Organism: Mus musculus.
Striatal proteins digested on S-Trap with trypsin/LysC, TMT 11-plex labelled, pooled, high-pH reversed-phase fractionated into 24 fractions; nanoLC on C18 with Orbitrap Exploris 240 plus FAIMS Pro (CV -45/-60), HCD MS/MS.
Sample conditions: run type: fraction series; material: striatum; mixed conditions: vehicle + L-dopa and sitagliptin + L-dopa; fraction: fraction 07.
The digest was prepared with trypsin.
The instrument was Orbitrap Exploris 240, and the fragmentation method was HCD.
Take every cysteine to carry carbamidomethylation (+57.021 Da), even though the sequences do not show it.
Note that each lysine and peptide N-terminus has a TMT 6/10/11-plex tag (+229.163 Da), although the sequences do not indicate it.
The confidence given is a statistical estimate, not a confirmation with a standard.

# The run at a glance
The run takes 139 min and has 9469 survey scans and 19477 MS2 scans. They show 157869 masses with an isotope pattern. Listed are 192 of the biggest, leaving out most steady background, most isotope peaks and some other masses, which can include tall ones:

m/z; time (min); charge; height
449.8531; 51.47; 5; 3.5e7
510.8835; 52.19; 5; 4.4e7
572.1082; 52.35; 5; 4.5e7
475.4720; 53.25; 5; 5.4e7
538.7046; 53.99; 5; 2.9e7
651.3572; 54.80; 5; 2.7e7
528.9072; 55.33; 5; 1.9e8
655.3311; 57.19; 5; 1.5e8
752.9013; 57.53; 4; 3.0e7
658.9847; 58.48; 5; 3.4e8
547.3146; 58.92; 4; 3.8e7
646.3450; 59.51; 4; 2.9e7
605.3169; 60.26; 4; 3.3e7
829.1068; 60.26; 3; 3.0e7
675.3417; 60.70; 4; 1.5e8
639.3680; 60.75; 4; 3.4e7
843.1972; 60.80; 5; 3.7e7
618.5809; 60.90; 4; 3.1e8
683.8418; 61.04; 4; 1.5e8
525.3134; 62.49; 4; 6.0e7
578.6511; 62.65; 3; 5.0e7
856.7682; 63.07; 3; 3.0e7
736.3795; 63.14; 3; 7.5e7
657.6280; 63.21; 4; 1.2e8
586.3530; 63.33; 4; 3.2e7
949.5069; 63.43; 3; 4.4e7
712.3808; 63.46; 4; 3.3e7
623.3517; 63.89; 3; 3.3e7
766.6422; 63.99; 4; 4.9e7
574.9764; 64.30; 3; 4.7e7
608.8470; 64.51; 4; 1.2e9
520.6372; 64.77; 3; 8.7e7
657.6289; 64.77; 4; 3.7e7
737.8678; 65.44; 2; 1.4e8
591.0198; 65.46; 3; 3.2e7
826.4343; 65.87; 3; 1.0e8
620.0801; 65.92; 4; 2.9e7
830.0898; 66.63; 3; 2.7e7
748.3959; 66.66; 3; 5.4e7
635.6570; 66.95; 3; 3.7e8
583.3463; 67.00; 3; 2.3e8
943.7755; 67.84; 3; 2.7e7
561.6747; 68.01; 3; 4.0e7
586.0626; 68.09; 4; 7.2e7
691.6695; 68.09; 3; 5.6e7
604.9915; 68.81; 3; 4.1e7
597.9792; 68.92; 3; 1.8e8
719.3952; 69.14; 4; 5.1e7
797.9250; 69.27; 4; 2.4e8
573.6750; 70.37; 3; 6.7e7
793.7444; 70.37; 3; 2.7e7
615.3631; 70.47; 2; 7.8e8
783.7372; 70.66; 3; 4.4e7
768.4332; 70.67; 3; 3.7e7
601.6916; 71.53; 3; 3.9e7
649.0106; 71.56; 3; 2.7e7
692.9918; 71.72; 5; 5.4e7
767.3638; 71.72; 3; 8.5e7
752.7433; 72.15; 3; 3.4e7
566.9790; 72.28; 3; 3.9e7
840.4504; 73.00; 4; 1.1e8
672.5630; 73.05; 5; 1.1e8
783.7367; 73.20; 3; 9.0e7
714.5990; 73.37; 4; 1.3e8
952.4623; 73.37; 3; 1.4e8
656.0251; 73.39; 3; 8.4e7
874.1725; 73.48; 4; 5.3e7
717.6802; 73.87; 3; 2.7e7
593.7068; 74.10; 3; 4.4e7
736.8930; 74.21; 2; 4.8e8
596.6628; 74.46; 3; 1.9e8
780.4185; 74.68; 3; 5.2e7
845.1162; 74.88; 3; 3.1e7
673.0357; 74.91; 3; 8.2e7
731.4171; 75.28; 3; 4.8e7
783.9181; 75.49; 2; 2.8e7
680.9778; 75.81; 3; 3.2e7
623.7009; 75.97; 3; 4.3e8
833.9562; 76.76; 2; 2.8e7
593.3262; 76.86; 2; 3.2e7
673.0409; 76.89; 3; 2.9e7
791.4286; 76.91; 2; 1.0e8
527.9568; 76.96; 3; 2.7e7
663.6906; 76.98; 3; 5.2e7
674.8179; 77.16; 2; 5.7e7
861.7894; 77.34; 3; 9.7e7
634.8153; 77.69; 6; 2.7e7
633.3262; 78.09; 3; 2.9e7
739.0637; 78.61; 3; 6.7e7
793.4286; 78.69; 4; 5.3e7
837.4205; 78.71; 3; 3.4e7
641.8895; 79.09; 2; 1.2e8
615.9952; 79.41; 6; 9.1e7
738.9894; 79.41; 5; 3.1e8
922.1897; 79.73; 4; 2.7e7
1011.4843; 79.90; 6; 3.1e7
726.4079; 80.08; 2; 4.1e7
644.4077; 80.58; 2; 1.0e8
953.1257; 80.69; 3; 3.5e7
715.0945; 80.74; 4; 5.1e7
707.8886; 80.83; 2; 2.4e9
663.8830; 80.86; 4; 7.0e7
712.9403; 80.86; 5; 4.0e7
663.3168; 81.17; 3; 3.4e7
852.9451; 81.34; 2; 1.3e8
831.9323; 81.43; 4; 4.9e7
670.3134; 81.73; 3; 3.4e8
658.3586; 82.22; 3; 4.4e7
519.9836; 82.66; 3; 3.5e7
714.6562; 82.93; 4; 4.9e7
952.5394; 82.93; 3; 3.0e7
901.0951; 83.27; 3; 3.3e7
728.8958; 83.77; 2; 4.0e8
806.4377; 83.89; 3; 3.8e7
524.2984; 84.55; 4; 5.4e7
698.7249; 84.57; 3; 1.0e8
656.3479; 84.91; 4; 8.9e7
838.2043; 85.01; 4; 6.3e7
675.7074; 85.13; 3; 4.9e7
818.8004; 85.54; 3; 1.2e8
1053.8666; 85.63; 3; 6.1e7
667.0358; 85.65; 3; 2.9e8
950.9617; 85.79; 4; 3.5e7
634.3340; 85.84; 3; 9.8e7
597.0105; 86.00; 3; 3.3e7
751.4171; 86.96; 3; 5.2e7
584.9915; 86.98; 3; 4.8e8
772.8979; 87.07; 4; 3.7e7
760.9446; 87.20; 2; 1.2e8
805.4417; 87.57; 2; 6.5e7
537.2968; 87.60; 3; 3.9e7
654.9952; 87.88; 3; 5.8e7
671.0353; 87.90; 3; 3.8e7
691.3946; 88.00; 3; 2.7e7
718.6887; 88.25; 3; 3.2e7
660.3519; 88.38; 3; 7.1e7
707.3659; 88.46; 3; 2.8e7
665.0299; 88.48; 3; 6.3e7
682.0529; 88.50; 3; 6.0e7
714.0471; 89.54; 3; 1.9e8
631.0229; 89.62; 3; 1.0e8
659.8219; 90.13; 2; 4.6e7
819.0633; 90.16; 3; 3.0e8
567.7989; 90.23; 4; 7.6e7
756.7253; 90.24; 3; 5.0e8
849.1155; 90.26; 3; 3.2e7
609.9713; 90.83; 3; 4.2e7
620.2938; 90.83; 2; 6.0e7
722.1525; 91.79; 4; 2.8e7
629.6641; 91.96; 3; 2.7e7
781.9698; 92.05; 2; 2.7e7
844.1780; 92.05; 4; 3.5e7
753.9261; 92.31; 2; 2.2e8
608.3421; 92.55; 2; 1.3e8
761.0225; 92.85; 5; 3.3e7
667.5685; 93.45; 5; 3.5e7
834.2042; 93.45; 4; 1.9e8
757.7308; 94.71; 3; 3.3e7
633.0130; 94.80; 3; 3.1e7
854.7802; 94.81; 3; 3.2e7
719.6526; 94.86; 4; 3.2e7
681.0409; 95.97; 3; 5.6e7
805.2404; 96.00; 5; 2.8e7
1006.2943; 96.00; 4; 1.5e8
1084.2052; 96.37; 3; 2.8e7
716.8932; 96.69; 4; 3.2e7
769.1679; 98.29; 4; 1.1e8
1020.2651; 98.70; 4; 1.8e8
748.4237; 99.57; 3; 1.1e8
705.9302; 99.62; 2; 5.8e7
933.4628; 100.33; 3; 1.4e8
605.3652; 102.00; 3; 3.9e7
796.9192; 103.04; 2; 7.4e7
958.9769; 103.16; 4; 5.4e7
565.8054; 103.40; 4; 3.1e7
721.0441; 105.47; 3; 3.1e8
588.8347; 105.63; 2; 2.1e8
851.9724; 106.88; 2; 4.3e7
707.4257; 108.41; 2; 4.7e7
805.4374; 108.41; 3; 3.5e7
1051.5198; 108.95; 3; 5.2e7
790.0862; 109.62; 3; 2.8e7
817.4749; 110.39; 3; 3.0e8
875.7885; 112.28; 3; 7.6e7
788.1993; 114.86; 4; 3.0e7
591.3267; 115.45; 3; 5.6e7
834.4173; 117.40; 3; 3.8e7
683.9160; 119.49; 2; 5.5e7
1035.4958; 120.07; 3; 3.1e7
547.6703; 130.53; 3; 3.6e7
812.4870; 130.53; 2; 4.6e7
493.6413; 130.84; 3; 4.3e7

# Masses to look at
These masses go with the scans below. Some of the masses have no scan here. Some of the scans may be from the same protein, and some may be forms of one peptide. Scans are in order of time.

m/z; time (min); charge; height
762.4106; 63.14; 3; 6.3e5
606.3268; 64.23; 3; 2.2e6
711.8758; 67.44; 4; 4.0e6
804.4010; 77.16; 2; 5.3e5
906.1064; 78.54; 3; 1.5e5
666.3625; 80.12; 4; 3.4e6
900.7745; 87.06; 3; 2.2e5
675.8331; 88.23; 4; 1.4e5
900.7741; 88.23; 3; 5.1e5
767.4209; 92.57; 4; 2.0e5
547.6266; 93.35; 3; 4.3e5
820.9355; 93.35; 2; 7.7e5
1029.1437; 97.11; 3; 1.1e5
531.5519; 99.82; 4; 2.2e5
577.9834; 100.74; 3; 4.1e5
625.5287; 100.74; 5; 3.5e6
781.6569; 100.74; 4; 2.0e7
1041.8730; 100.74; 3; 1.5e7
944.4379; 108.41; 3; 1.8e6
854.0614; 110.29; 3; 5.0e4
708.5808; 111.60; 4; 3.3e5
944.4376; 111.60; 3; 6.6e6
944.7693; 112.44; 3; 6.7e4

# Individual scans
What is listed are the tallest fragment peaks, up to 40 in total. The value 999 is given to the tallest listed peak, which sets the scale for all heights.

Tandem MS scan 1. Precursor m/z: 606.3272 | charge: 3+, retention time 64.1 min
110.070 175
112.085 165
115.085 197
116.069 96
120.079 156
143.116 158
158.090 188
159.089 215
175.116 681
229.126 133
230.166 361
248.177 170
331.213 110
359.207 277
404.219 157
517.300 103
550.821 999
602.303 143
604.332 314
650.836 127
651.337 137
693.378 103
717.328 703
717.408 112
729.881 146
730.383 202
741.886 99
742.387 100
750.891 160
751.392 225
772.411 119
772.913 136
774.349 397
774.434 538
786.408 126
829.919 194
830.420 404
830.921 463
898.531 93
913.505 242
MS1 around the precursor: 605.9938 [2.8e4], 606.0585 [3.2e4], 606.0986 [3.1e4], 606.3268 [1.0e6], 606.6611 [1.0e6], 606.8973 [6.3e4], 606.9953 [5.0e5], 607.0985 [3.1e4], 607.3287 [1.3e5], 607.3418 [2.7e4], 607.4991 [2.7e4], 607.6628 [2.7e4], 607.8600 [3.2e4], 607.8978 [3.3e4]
Best candidate: EWGDGIRGLSLSAAR
How sure: 99%
Explained peaks:
mz,ion
175.116,y(1)
404.219,y(4)
517.300,y(5)
604.332,y(6)
717.408,y(7)
774.434,y(8)
550.821,y(11) 2+
729.881,y(14) 2+
359.207,b(1)
602.303,b(3)
717.328,b(4)
774.349,b(5)
650.836,b(10) 2+
750.891,b(12) 2+
786.408,b(13) 2+
158.090,y(1)-NH3
229.126,y(2)-NH3
913.505,y(9)-NH3
741.886,b(12)-H2O 2+
331.213,a(1)
112.085,immonium R-NH3
159.089,immonium W
230.166,intact tag
651.337,b(10) 2+ M+1
730.383,y(14) 2+ M+1
742.387,b(12)-H2O 2+ M+1
751.392,b(12) 2+ M+1

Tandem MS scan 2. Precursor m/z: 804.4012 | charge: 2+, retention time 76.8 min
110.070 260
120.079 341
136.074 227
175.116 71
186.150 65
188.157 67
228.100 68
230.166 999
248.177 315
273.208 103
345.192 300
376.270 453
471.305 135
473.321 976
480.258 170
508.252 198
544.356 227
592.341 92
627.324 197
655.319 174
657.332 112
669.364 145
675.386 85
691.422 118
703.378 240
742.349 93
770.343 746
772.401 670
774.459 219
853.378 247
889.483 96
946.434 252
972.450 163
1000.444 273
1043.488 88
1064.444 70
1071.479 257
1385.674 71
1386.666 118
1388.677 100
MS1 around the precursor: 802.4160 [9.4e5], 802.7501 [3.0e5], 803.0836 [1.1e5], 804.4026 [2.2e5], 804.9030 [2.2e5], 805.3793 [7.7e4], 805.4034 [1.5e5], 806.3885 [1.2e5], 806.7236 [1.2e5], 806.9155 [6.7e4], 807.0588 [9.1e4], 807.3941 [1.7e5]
Best candidate: DYFDM[+15.9949]FAPK
How sure: 99%
Explained peaks:
mz,ion
376.270,y(1)
473.321,y(2)
544.356,y(3)
691.422,y(4)
345.192,b(1)
508.252,b(2)
655.319,b(3)
770.343,b(4)
1064.444,b(6)
774.459,y(5)-CH4SO
889.483,y(6)-CH4SO
853.378,b(5)-CH4SO
1000.444,b(6)-CH4SO
1071.479,b(7)-CH4SO
480.258,a(2)
627.324,a(3)
742.349,a(4)
772.401,prec-CH4SO 2+
120.079,immonium F
136.074,immonium Y
230.166,intact tag

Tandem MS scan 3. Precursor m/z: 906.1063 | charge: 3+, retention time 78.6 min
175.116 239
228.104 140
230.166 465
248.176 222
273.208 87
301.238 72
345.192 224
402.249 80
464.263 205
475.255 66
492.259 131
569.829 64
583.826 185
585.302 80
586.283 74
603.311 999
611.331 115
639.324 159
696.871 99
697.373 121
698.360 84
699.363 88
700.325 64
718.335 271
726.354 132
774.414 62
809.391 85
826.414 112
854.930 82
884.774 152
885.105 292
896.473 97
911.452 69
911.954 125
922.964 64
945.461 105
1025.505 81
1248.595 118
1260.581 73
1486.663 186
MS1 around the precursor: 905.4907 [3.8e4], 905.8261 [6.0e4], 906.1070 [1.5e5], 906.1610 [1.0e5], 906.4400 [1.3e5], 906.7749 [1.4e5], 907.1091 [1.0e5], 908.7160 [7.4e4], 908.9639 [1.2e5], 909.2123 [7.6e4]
Best candidate: DFFSM[+15.9949]KPEWENLN[+0.9840]QSNVR
How sure: 98%
Explained peaks:
mz,ion
175.116,y(1)
475.255,y(4)
603.311,y(5)
718.335,y(6)
945.461,y(8)
1260.581,y(10)
1486.663,y(12)
345.192,b(1)
492.259,b(2)
639.324,b(3)
726.354,b(4)
585.302,y(5)-H2O
586.283,y(5)-NH3
700.325,y(6)-H2O
809.391,b(5)-CH4SO
464.263,a(2)
611.331,a(3)
698.360,a(4)
884.774,prec-CH4SO 3+
230.166,intact tag
885.105,prec-CH4SO 3+ M+1

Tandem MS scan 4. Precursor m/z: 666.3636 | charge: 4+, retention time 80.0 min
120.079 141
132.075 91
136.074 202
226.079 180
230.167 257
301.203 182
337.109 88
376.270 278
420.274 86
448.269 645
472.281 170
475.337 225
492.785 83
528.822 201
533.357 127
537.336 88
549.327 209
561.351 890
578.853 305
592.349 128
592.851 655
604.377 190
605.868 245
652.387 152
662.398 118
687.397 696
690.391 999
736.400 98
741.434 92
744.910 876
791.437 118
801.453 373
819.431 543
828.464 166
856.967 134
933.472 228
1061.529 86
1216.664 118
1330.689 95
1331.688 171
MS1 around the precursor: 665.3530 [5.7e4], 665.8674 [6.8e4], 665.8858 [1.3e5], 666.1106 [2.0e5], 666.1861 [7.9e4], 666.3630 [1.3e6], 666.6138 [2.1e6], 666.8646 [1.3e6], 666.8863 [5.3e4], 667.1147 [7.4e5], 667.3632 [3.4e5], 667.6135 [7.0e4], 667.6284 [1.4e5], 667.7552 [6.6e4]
Best candidate: AFLEENQLDYIIRSHEVK
How sure: 99%
Explained peaks:
mz,ion
376.270,y(1)
475.337,y(2)
604.377,y(3)
741.434,y(4)
828.464,y(5)
492.785,y(6) 2+
549.327,y(7) 2+
605.868,y(8) 2+
687.397,y(9) 2+
744.910,y(10) 2+
801.453,y(11) 2+
301.203,b(1)
448.269,b(2)
561.351,b(3)
690.391,b(4)
819.431,b(5)
933.472,b(6)
1061.529,b(7)
736.400,y(10)-NH3 2+
856.967,y(12)-NH3 2+
420.274,a(2)
533.357,a(3)
662.398,a(4)
791.437,a(5)
120.079,immonium F
136.074,immonium Y
230.167,intact tag

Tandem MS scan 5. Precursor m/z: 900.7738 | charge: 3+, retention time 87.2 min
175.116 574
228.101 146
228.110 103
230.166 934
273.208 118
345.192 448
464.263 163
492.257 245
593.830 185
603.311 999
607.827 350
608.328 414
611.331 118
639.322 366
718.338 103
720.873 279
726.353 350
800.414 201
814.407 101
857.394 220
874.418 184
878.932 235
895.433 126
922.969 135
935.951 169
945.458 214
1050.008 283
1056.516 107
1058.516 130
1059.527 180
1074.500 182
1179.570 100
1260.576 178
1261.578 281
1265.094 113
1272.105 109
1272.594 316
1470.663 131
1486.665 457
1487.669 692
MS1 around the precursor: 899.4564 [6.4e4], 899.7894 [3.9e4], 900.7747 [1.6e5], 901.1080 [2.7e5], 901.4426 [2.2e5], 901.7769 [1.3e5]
Relative to scan 3, this peptide measures about 16.00 Da lighter. Recurring here: that scan's b(3), b(4), y(1), y(5), y(6), y(8), y(10) and y(12).
Best candidate: DFFSMKPEWENLN[+0.9840]QSNVR
How sure: 95%
Explained peaks:
mz,ion
175.116,y(1)
603.311,y(5)
718.338,y(6)
945.458,y(8)
1074.500,y(9)
1260.576,y(10)
1486.665,y(12)
345.192,b(1)
492.257,b(2)
639.322,b(3)
726.353,b(4)
857.394,b(5)
607.827,b(6) 2+
720.873,b(8) 2+
464.263,a(2)
611.331,a(3)
230.166,intact tag
608.328,b(6) 2+ M+1
1487.669,y(12) M+1

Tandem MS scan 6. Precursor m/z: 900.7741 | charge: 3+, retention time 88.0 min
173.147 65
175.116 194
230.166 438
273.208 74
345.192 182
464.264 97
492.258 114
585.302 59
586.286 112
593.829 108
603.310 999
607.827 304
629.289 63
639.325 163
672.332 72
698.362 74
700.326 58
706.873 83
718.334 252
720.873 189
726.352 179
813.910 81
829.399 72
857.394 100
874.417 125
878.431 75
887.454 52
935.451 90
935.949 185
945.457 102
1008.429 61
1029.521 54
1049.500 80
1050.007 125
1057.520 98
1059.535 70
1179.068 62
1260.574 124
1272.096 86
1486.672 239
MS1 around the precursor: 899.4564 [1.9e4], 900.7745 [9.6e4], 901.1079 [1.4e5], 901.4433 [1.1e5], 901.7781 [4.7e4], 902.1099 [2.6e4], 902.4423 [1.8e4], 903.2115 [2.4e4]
Same precursor as scan 5. The peaks in common include that scan's b(6) 2+, b(8) 2+, y(1), y(5), y(6), y(8), y(10) and y(12).
Best candidate: DFFSMKPEWENLN[+0.9840]QSNVR
How sure: 99%
Explained peaks:
mz,ion
175.116,y(1)
603.310,y(5)
718.334,y(6)
945.457,y(8)
1260.574,y(10)
1486.672,y(12)
345.192,b(1)
492.258,b(2)
639.325,b(3)
726.352,b(4)
857.394,b(5)
607.827,b(6) 2+
720.873,b(8) 2+
813.910,b(9) 2+
878.431,b(10) 2+
935.451,b(11) 2+
1049.500,b(13) 2+
585.302,y(5)-H2O
586.286,y(5)-NH3
700.326,y(6)-H2O
464.264,a(2)
698.362,a(4)
829.399,a(5)
230.166,intact tag
935.949,b(11) 2+ M+1
1050.007,b(13) 2+ M+1

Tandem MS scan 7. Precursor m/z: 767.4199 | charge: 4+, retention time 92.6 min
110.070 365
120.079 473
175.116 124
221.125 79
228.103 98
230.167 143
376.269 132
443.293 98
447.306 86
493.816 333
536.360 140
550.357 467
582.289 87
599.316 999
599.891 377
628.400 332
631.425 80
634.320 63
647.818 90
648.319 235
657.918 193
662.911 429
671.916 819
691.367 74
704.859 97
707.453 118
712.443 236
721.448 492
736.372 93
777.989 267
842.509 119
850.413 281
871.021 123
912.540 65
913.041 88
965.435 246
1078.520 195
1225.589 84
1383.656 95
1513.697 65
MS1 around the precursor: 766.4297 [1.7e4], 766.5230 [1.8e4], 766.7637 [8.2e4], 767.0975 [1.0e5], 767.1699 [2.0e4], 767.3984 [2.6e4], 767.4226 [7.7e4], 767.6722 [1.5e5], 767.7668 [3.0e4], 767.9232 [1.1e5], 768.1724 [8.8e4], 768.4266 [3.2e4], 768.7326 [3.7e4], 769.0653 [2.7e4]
Best candidate: AGKGLTIVGSVLEGTFLDNHPQAQR
How sure: 99%
Explained peaks:
mz,ion
175.116,y(1)
599.316,y(5)
736.372,y(6)
850.413,y(7)
965.435,y(8)
1078.520,y(9)
1225.589,y(10)
1383.656,y(12)
443.293,b(5) 2+
493.816,b(6) 2+
550.357,b(7) 2+
599.891,b(8) 2+
628.400,b(9) 2+
671.916,b(10) 2+
721.448,b(11) 2+
777.989,b(12) 2+
842.509,b(13) 2+
871.021,b(14) 2+
582.289,y(5)-NH3
662.911,b(10)-H2O 2+
712.443,b(11)-H2O 2+
912.540,b(15)-H2O 2+
110.070,immonium H
120.079,immonium F
230.167,intact tag
913.041,b(15)-H2O 2+ M+1

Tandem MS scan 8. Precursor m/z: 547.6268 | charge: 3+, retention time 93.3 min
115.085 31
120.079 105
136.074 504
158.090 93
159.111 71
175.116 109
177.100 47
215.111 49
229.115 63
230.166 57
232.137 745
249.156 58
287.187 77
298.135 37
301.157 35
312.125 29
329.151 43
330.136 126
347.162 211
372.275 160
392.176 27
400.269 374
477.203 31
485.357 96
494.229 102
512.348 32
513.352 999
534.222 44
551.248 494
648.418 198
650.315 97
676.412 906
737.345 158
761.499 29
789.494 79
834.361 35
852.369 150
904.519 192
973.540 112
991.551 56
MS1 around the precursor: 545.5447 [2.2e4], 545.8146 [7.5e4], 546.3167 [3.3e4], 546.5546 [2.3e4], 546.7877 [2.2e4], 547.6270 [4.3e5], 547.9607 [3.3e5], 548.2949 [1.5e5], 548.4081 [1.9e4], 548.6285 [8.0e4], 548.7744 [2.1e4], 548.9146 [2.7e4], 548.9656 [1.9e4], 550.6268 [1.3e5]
Best candidate: GILYIDSVGFN[+0.9840]GR
How sure: 99%
Explained peaks:
mz,ion
175.116,y(1)
232.137,y(2)
347.162,y(3)
494.229,y(4)
551.248,y(5)
650.315,y(6)
737.345,y(7)
852.369,y(8)
287.187,b(1)
400.269,b(2)
513.352,b(3)
676.412,b(4)
789.494,b(5)
904.519,b(6)
991.551,b(7)
158.090,y(1)-NH3
215.111,y(2)-NH3
329.151,y(3)-H2O
330.136,y(3)-NH3
477.203,y(4)-NH3
534.222,y(5)-NH3
834.361,y(8)-H2O
973.540,b(7)-H2O
372.275,a(2)
485.357,a(3)
648.418,a(4)
761.499,a(5)
229.115,internal-ID
392.176,internal-YID
120.079,immonium F
136.074,immonium Y
230.166,intact tag

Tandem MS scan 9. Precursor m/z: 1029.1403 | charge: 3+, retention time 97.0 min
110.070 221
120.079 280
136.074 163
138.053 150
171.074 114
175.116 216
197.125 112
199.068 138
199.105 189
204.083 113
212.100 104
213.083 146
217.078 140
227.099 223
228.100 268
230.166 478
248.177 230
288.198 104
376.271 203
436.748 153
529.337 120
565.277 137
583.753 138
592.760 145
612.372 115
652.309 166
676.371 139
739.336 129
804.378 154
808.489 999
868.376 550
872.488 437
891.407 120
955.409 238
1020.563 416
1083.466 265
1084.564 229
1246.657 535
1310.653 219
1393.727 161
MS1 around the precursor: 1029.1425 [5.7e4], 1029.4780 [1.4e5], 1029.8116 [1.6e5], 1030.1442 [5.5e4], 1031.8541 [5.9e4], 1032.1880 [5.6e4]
Best candidate: STM[+15.9949]SSESQTSELDFPEPDPVM[+15.9949]QLLR
How sure: 99%
Explained peaks:
mz,ion
175.116,y(1)
288.198,y(2)
529.337,y(4)
676.371,y(5)
872.488,y(7)
436.748,y(7) 2+
1084.564,y(9)
1310.653,y(11)
565.277,b(3)
652.309,b(4)
739.336,b(5)
868.376,b(6)
955.409,b(7)
1083.466,b(8)
612.372,y(5)-CH4SO
808.489,y(7)-CH4SO
1020.563,y(9)-CH4SO
1246.657,y(11)-CH4SO
1393.727,y(12)-CH4SO
804.378,b(6)-CH4SO
891.407,b(7)-CH4SO
120.079,immonium F
230.166,intact tag

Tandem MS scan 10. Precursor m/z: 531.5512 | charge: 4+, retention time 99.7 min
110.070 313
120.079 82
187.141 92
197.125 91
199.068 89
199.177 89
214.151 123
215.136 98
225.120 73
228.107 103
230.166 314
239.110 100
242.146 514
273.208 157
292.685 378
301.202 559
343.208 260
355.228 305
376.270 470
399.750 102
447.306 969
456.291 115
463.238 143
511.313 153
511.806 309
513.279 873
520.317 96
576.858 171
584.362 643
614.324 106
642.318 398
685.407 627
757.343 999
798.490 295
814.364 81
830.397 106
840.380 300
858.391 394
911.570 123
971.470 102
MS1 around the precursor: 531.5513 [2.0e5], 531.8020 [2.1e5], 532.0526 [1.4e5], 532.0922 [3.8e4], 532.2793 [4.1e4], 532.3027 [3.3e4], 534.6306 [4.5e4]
Best candidate: APDEDTLIQLLTHAK
How sure: 99%
Explained peaks:
mz,ion
376.270,y(1)
447.306,y(2)
584.362,y(3)
292.685,y(3) 2+
685.407,y(4)
343.208,y(4) 2+
798.490,y(5)
399.750,y(5) 2+
911.570,y(6)
456.291,y(6) 2+
520.317,y(7) 2+
576.858,y(8) 2+
301.202,b(1)
513.279,b(3)
642.318,b(4)
757.343,b(5)
858.391,b(6)
971.470,b(7)
511.313,y(7)-H2O 2+
511.806,y(7)-NH3 2+
840.380,b(6)-H2O
273.208,a(1)
614.324,a(4)
830.397,a(6)
187.141,internal-TL-CO
197.125,internal-TL-H2O
214.151,internal-IQ-CO
215.136,internal-TL
239.110,internal-TH
242.146,internal-IQ
355.228,internal-LIQ
110.070,immonium H
230.166,intact tag

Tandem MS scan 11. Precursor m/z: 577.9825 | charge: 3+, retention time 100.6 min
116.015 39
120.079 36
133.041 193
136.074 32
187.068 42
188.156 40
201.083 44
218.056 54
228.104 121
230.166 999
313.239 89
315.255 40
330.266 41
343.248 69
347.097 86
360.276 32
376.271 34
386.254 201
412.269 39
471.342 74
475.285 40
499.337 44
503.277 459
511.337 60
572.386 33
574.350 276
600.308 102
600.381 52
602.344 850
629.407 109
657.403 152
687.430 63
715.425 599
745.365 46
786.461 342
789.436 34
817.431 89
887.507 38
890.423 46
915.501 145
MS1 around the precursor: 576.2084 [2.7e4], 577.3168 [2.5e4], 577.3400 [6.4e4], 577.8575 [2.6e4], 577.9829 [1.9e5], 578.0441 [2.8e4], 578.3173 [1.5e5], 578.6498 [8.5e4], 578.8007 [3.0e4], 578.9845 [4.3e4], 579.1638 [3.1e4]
Best candidate: LCVIAECGE[-18.0106]LK
How sure: 65%
Other possibilities: anything else, 35%
Explained peaks:
mz,ion
376.271,y(1)
600.381,y(3)
657.403,y(4)
817.431,y(5)
343.248,b(1)
503.277,b(2)
602.344,b(3)
715.425,b(4)
786.461,b(5)
915.501,b(6)
471.342,y(2)-H2O
315.255,a(1)
475.285,a(2)
574.350,a(3)
687.430,a(4)
887.507,a(6)
201.083,internal-AE
218.056,internal-CG
347.097,internal-ECG
133.041,immonium C(cam)
230.166,intact tag

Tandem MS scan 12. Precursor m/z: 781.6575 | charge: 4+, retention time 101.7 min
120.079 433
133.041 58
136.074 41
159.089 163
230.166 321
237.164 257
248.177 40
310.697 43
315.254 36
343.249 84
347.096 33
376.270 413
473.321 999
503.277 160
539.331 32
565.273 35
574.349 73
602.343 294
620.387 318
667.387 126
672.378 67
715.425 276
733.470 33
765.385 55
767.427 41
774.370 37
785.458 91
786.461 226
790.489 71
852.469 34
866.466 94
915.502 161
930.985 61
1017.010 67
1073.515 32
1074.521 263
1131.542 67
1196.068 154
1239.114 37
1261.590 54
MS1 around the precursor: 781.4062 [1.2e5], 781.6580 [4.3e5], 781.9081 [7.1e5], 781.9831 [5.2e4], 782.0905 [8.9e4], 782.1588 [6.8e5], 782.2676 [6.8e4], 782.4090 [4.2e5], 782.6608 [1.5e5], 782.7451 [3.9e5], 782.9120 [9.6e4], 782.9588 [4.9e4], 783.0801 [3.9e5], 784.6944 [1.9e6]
Best candidate: LCVIAECGELKEGDDWGIFPK
How sure: 99%
Explained peaks:
mz,ion
376.270,y(1)
473.321,y(2)
237.164,y(2) 2+
620.387,y(3)
310.697,y(3) 2+
733.470,y(4)
790.489,y(5)
343.249,b(1)
503.277,b(2)
602.343,b(3)
715.425,b(4)
786.461,b(5)
915.502,b(6)
1261.590,b(9)
866.466,b(11) 2+
930.985,b(12) 2+
1017.010,b(14) 2+
1074.521,b(15) 2+
1196.068,b(17) 2+
315.254,a(1)
574.349,a(3)
347.096,internal-ECG
120.079,immonium F
133.041,immonium C(cam)
159.089,immonium W
230.166,intact tag

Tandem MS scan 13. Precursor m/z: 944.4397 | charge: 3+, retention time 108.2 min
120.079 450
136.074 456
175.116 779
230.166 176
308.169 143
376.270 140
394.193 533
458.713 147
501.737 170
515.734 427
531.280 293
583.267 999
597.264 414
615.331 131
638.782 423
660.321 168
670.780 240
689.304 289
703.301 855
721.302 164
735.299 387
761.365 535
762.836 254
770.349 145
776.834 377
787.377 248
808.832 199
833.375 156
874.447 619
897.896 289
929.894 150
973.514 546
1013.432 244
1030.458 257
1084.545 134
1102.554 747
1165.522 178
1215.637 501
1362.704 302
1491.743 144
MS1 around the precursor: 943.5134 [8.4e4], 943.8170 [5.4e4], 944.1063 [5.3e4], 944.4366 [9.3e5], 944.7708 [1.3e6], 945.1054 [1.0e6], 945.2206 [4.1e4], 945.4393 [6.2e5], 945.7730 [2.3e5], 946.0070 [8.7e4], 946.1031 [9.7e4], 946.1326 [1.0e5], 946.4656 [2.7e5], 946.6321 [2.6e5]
Best candidate: NRN[+0.9840]GDENYM[+15.9949]EFLEVLTEQLDR
How sure: 95%
Explained peaks:
mz,ion
175.116,y(1)
531.280,y(4)
660.321,y(5)
761.365,y(6)
874.447,y(7)
973.514,y(8)
1102.554,y(9)
1215.637,y(10)
1362.704,y(11)
1491.743,y(12)
615.331,b(3)
308.169,b(3) 2+
787.377,b(5)
394.193,b(5) 2+
458.713,b(6) 2+
1030.458,b(7)
515.734,b(7) 2+
597.264,b(8) 2+
670.780,b(9) 2+
735.299,b(10) 2+
808.832,b(11) 2+
929.894,b(13) 2+
1084.545,y(9)-H2O
770.349,b(5)-NH3
1013.432,b(7)-NH3
120.079,immonium F
136.074,immonium Y
230.166,intact tag

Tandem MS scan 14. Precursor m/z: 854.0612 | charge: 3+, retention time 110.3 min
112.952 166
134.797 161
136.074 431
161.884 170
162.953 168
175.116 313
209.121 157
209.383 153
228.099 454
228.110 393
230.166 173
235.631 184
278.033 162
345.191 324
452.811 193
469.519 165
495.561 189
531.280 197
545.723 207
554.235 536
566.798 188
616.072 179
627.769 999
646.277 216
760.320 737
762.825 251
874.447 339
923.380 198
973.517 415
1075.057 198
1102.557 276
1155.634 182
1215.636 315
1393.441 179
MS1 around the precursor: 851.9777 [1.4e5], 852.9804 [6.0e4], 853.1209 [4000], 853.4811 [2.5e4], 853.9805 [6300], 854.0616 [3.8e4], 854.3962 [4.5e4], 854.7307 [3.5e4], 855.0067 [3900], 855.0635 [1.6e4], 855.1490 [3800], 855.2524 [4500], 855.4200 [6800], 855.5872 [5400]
Relative to scan 13, the neutral mass is about 271.14 Da lighter. The peaks in common include that scan's y(1), y(4), y(7), y(8), y(9) and y(10).
Best candidate: NGDENYM[+15.9949]EFLEVLTEQLDR
How sure: 90%
Explained peaks:
mz,ion
175.116,y(1)
531.280,y(4)
874.447,y(7)
973.517,y(8)
1102.557,y(9)
1215.636,y(10)
136.074,immonium Y
230.166,intact tag

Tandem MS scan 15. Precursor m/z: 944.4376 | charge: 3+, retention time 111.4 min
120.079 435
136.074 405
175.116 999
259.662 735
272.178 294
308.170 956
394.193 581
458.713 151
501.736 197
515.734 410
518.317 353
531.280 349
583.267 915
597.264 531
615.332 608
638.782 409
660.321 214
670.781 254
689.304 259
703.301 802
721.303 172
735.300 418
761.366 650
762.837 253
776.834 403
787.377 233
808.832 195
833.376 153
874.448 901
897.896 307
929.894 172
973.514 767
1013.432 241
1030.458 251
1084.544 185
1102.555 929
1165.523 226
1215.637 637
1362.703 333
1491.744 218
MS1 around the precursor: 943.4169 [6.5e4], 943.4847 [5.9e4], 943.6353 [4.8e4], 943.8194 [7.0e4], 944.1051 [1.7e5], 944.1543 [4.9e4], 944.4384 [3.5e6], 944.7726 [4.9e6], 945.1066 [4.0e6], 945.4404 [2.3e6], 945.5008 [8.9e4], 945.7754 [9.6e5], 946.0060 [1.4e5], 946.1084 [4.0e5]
Same precursor as scan 13, but 3 min later. Shared peaks include that scan's y(5), y(6), y(7), y(8), y(9), y(10), y(11) and y(12).
Best candidate: NRN[+0.9840]GDENYM[+15.9949]EFLEVLTEQLDR
How sure: 98%
Explained peaks:
mz,ion
175.116,y(1)
531.280,y(4)
660.321,y(5)
761.366,y(6)
874.448,y(7)
973.514,y(8)
1102.555,y(9)
1215.637,y(10)
1362.703,y(11)
1491.744,y(12)
615.332,b(3)
308.170,b(3) 2+
787.377,b(5)
394.193,b(5) 2+
458.713,b(6) 2+
1030.458,b(7)
515.734,b(7) 2+
597.264,b(8) 2+
670.781,b(9) 2+
735.300,b(10) 2+
808.832,b(11) 2+
929.894,b(13) 2+
1084.544,y(9)-H2O
1013.432,b(7)-NH3
120.079,immonium F
136.074,immonium Y

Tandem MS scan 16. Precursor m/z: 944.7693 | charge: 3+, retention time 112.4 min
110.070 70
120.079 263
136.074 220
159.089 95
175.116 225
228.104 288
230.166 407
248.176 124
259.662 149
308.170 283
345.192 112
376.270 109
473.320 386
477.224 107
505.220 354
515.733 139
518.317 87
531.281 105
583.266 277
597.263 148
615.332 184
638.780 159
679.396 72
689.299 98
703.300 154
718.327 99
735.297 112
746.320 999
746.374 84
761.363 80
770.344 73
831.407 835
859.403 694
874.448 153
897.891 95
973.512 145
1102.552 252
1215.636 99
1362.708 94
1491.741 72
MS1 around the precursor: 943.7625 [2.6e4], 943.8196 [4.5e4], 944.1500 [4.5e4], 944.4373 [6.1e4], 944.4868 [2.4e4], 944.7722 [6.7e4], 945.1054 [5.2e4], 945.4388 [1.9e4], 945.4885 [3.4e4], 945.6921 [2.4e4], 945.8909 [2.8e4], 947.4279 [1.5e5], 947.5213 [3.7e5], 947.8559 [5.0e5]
Best candidate: N[+0.9840]RNGDENYM[+15.9949]EFLEVLTEQLDR via the M+1 peak
How sure: 90%
Explained peaks:
mz,ion
175.116,y(1)
531.281,y(4)
761.363,y(6)
874.448,y(7)
973.512,y(8)
1102.552,y(9)
1215.636,y(10)
1362.708,y(11)
1491.741,y(12)
746.374,y(12) 2+
345.192,b(1)
615.332,b(3)
308.170,b(3) 2+
515.733,b(7) 2+
597.263,b(8) 2+
735.297,b(10) 2+
770.344,b(5)-NH3
120.079,immonium F
136.074,immonium Y
230.166,intact tag

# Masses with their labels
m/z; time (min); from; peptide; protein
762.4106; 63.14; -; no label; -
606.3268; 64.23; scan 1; EWGDGIRGLSLSAAR; Slc12a5 (or a close relative)
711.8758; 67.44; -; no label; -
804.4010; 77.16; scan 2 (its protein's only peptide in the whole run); DYFDM[+15.9949]FAPK; Pxn (rests on one peptide)
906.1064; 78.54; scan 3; DFFSM[+15.9949]KPEWENLN[+0.9840]QSNVR; Slc12a5
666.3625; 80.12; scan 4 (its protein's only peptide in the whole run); AFLEENQLDYIIRSHEVK; Ppp5c (rests on one peptide)
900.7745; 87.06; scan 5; DFFSMKPEWENLN[+0.9840]QSNVR; Slc12a5
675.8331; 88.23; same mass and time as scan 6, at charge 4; DFFSMKPEWENLN[+0.9840]QSNVR; Slc12a5
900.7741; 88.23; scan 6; DFFSMKPEWENLN[+0.9840]QSNVR; Slc12a5
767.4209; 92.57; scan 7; AGKGLTIVGSVLEGTFLDNHPQAQR; Slc12a5
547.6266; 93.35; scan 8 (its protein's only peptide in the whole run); GILYIDSVGFN[+0.9840]GR; Pank2 (rests on one peptide)
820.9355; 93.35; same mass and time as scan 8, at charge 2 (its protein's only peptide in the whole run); GILYIDSVGFN[+0.9840]GR; Pank2 (rests on one peptide)
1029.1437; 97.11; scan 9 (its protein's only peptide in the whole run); STM[+15.9949]SSESQTSELDFPEPDPVM[+15.9949]QLLR; Ccdc136 (rests on one peptide)
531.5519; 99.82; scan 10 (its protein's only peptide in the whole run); APDEDTLIQLLTHAK; Ptrh2 (rests on one peptide)
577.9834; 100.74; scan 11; LCVIAECGE[-18.0106]LK (uncertain); Ppid, if the peptide is right
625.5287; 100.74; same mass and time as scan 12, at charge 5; LCVIAECGELKEGDDWGIFPK; Ppid
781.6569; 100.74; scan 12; LCVIAECGELKEGDDWGIFPK; Ppid
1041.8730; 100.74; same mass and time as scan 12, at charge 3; LCVIAECGELKEGDDWGIFPK; Ppid
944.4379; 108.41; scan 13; NRN[+0.9840]GDENYM[+15.9949]EFLEVLTEQLDR; Slc12a5
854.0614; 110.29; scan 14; NGDENYM[+15.9949]EFLEVLTEQLDR; Slc12a5
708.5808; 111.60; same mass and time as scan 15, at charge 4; NRN[+0.9840]GDENYM[+15.9949]EFLEVLTEQLDR; Slc12a5
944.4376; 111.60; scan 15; NRN[+0.9840]GDENYM[+15.9949]EFLEVLTEQLDR; Slc12a5
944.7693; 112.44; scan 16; N[+0.9840]RNGDENYM[+15.9949]EFLEVLTEQLDR via the M+1 peak; Slc12a5

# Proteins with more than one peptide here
- Scans 1, 3, 5, 6, 7, 13, 14, 15 and 16: 5 peptides of Solute carrier family 12 member 5 (Slc12a5, Q91V14). These scans cover residues 663-677, 723-747, 1053-1070 and 1102-1122 of its 1138 residues. 1 of the peptides could also come from a close relative.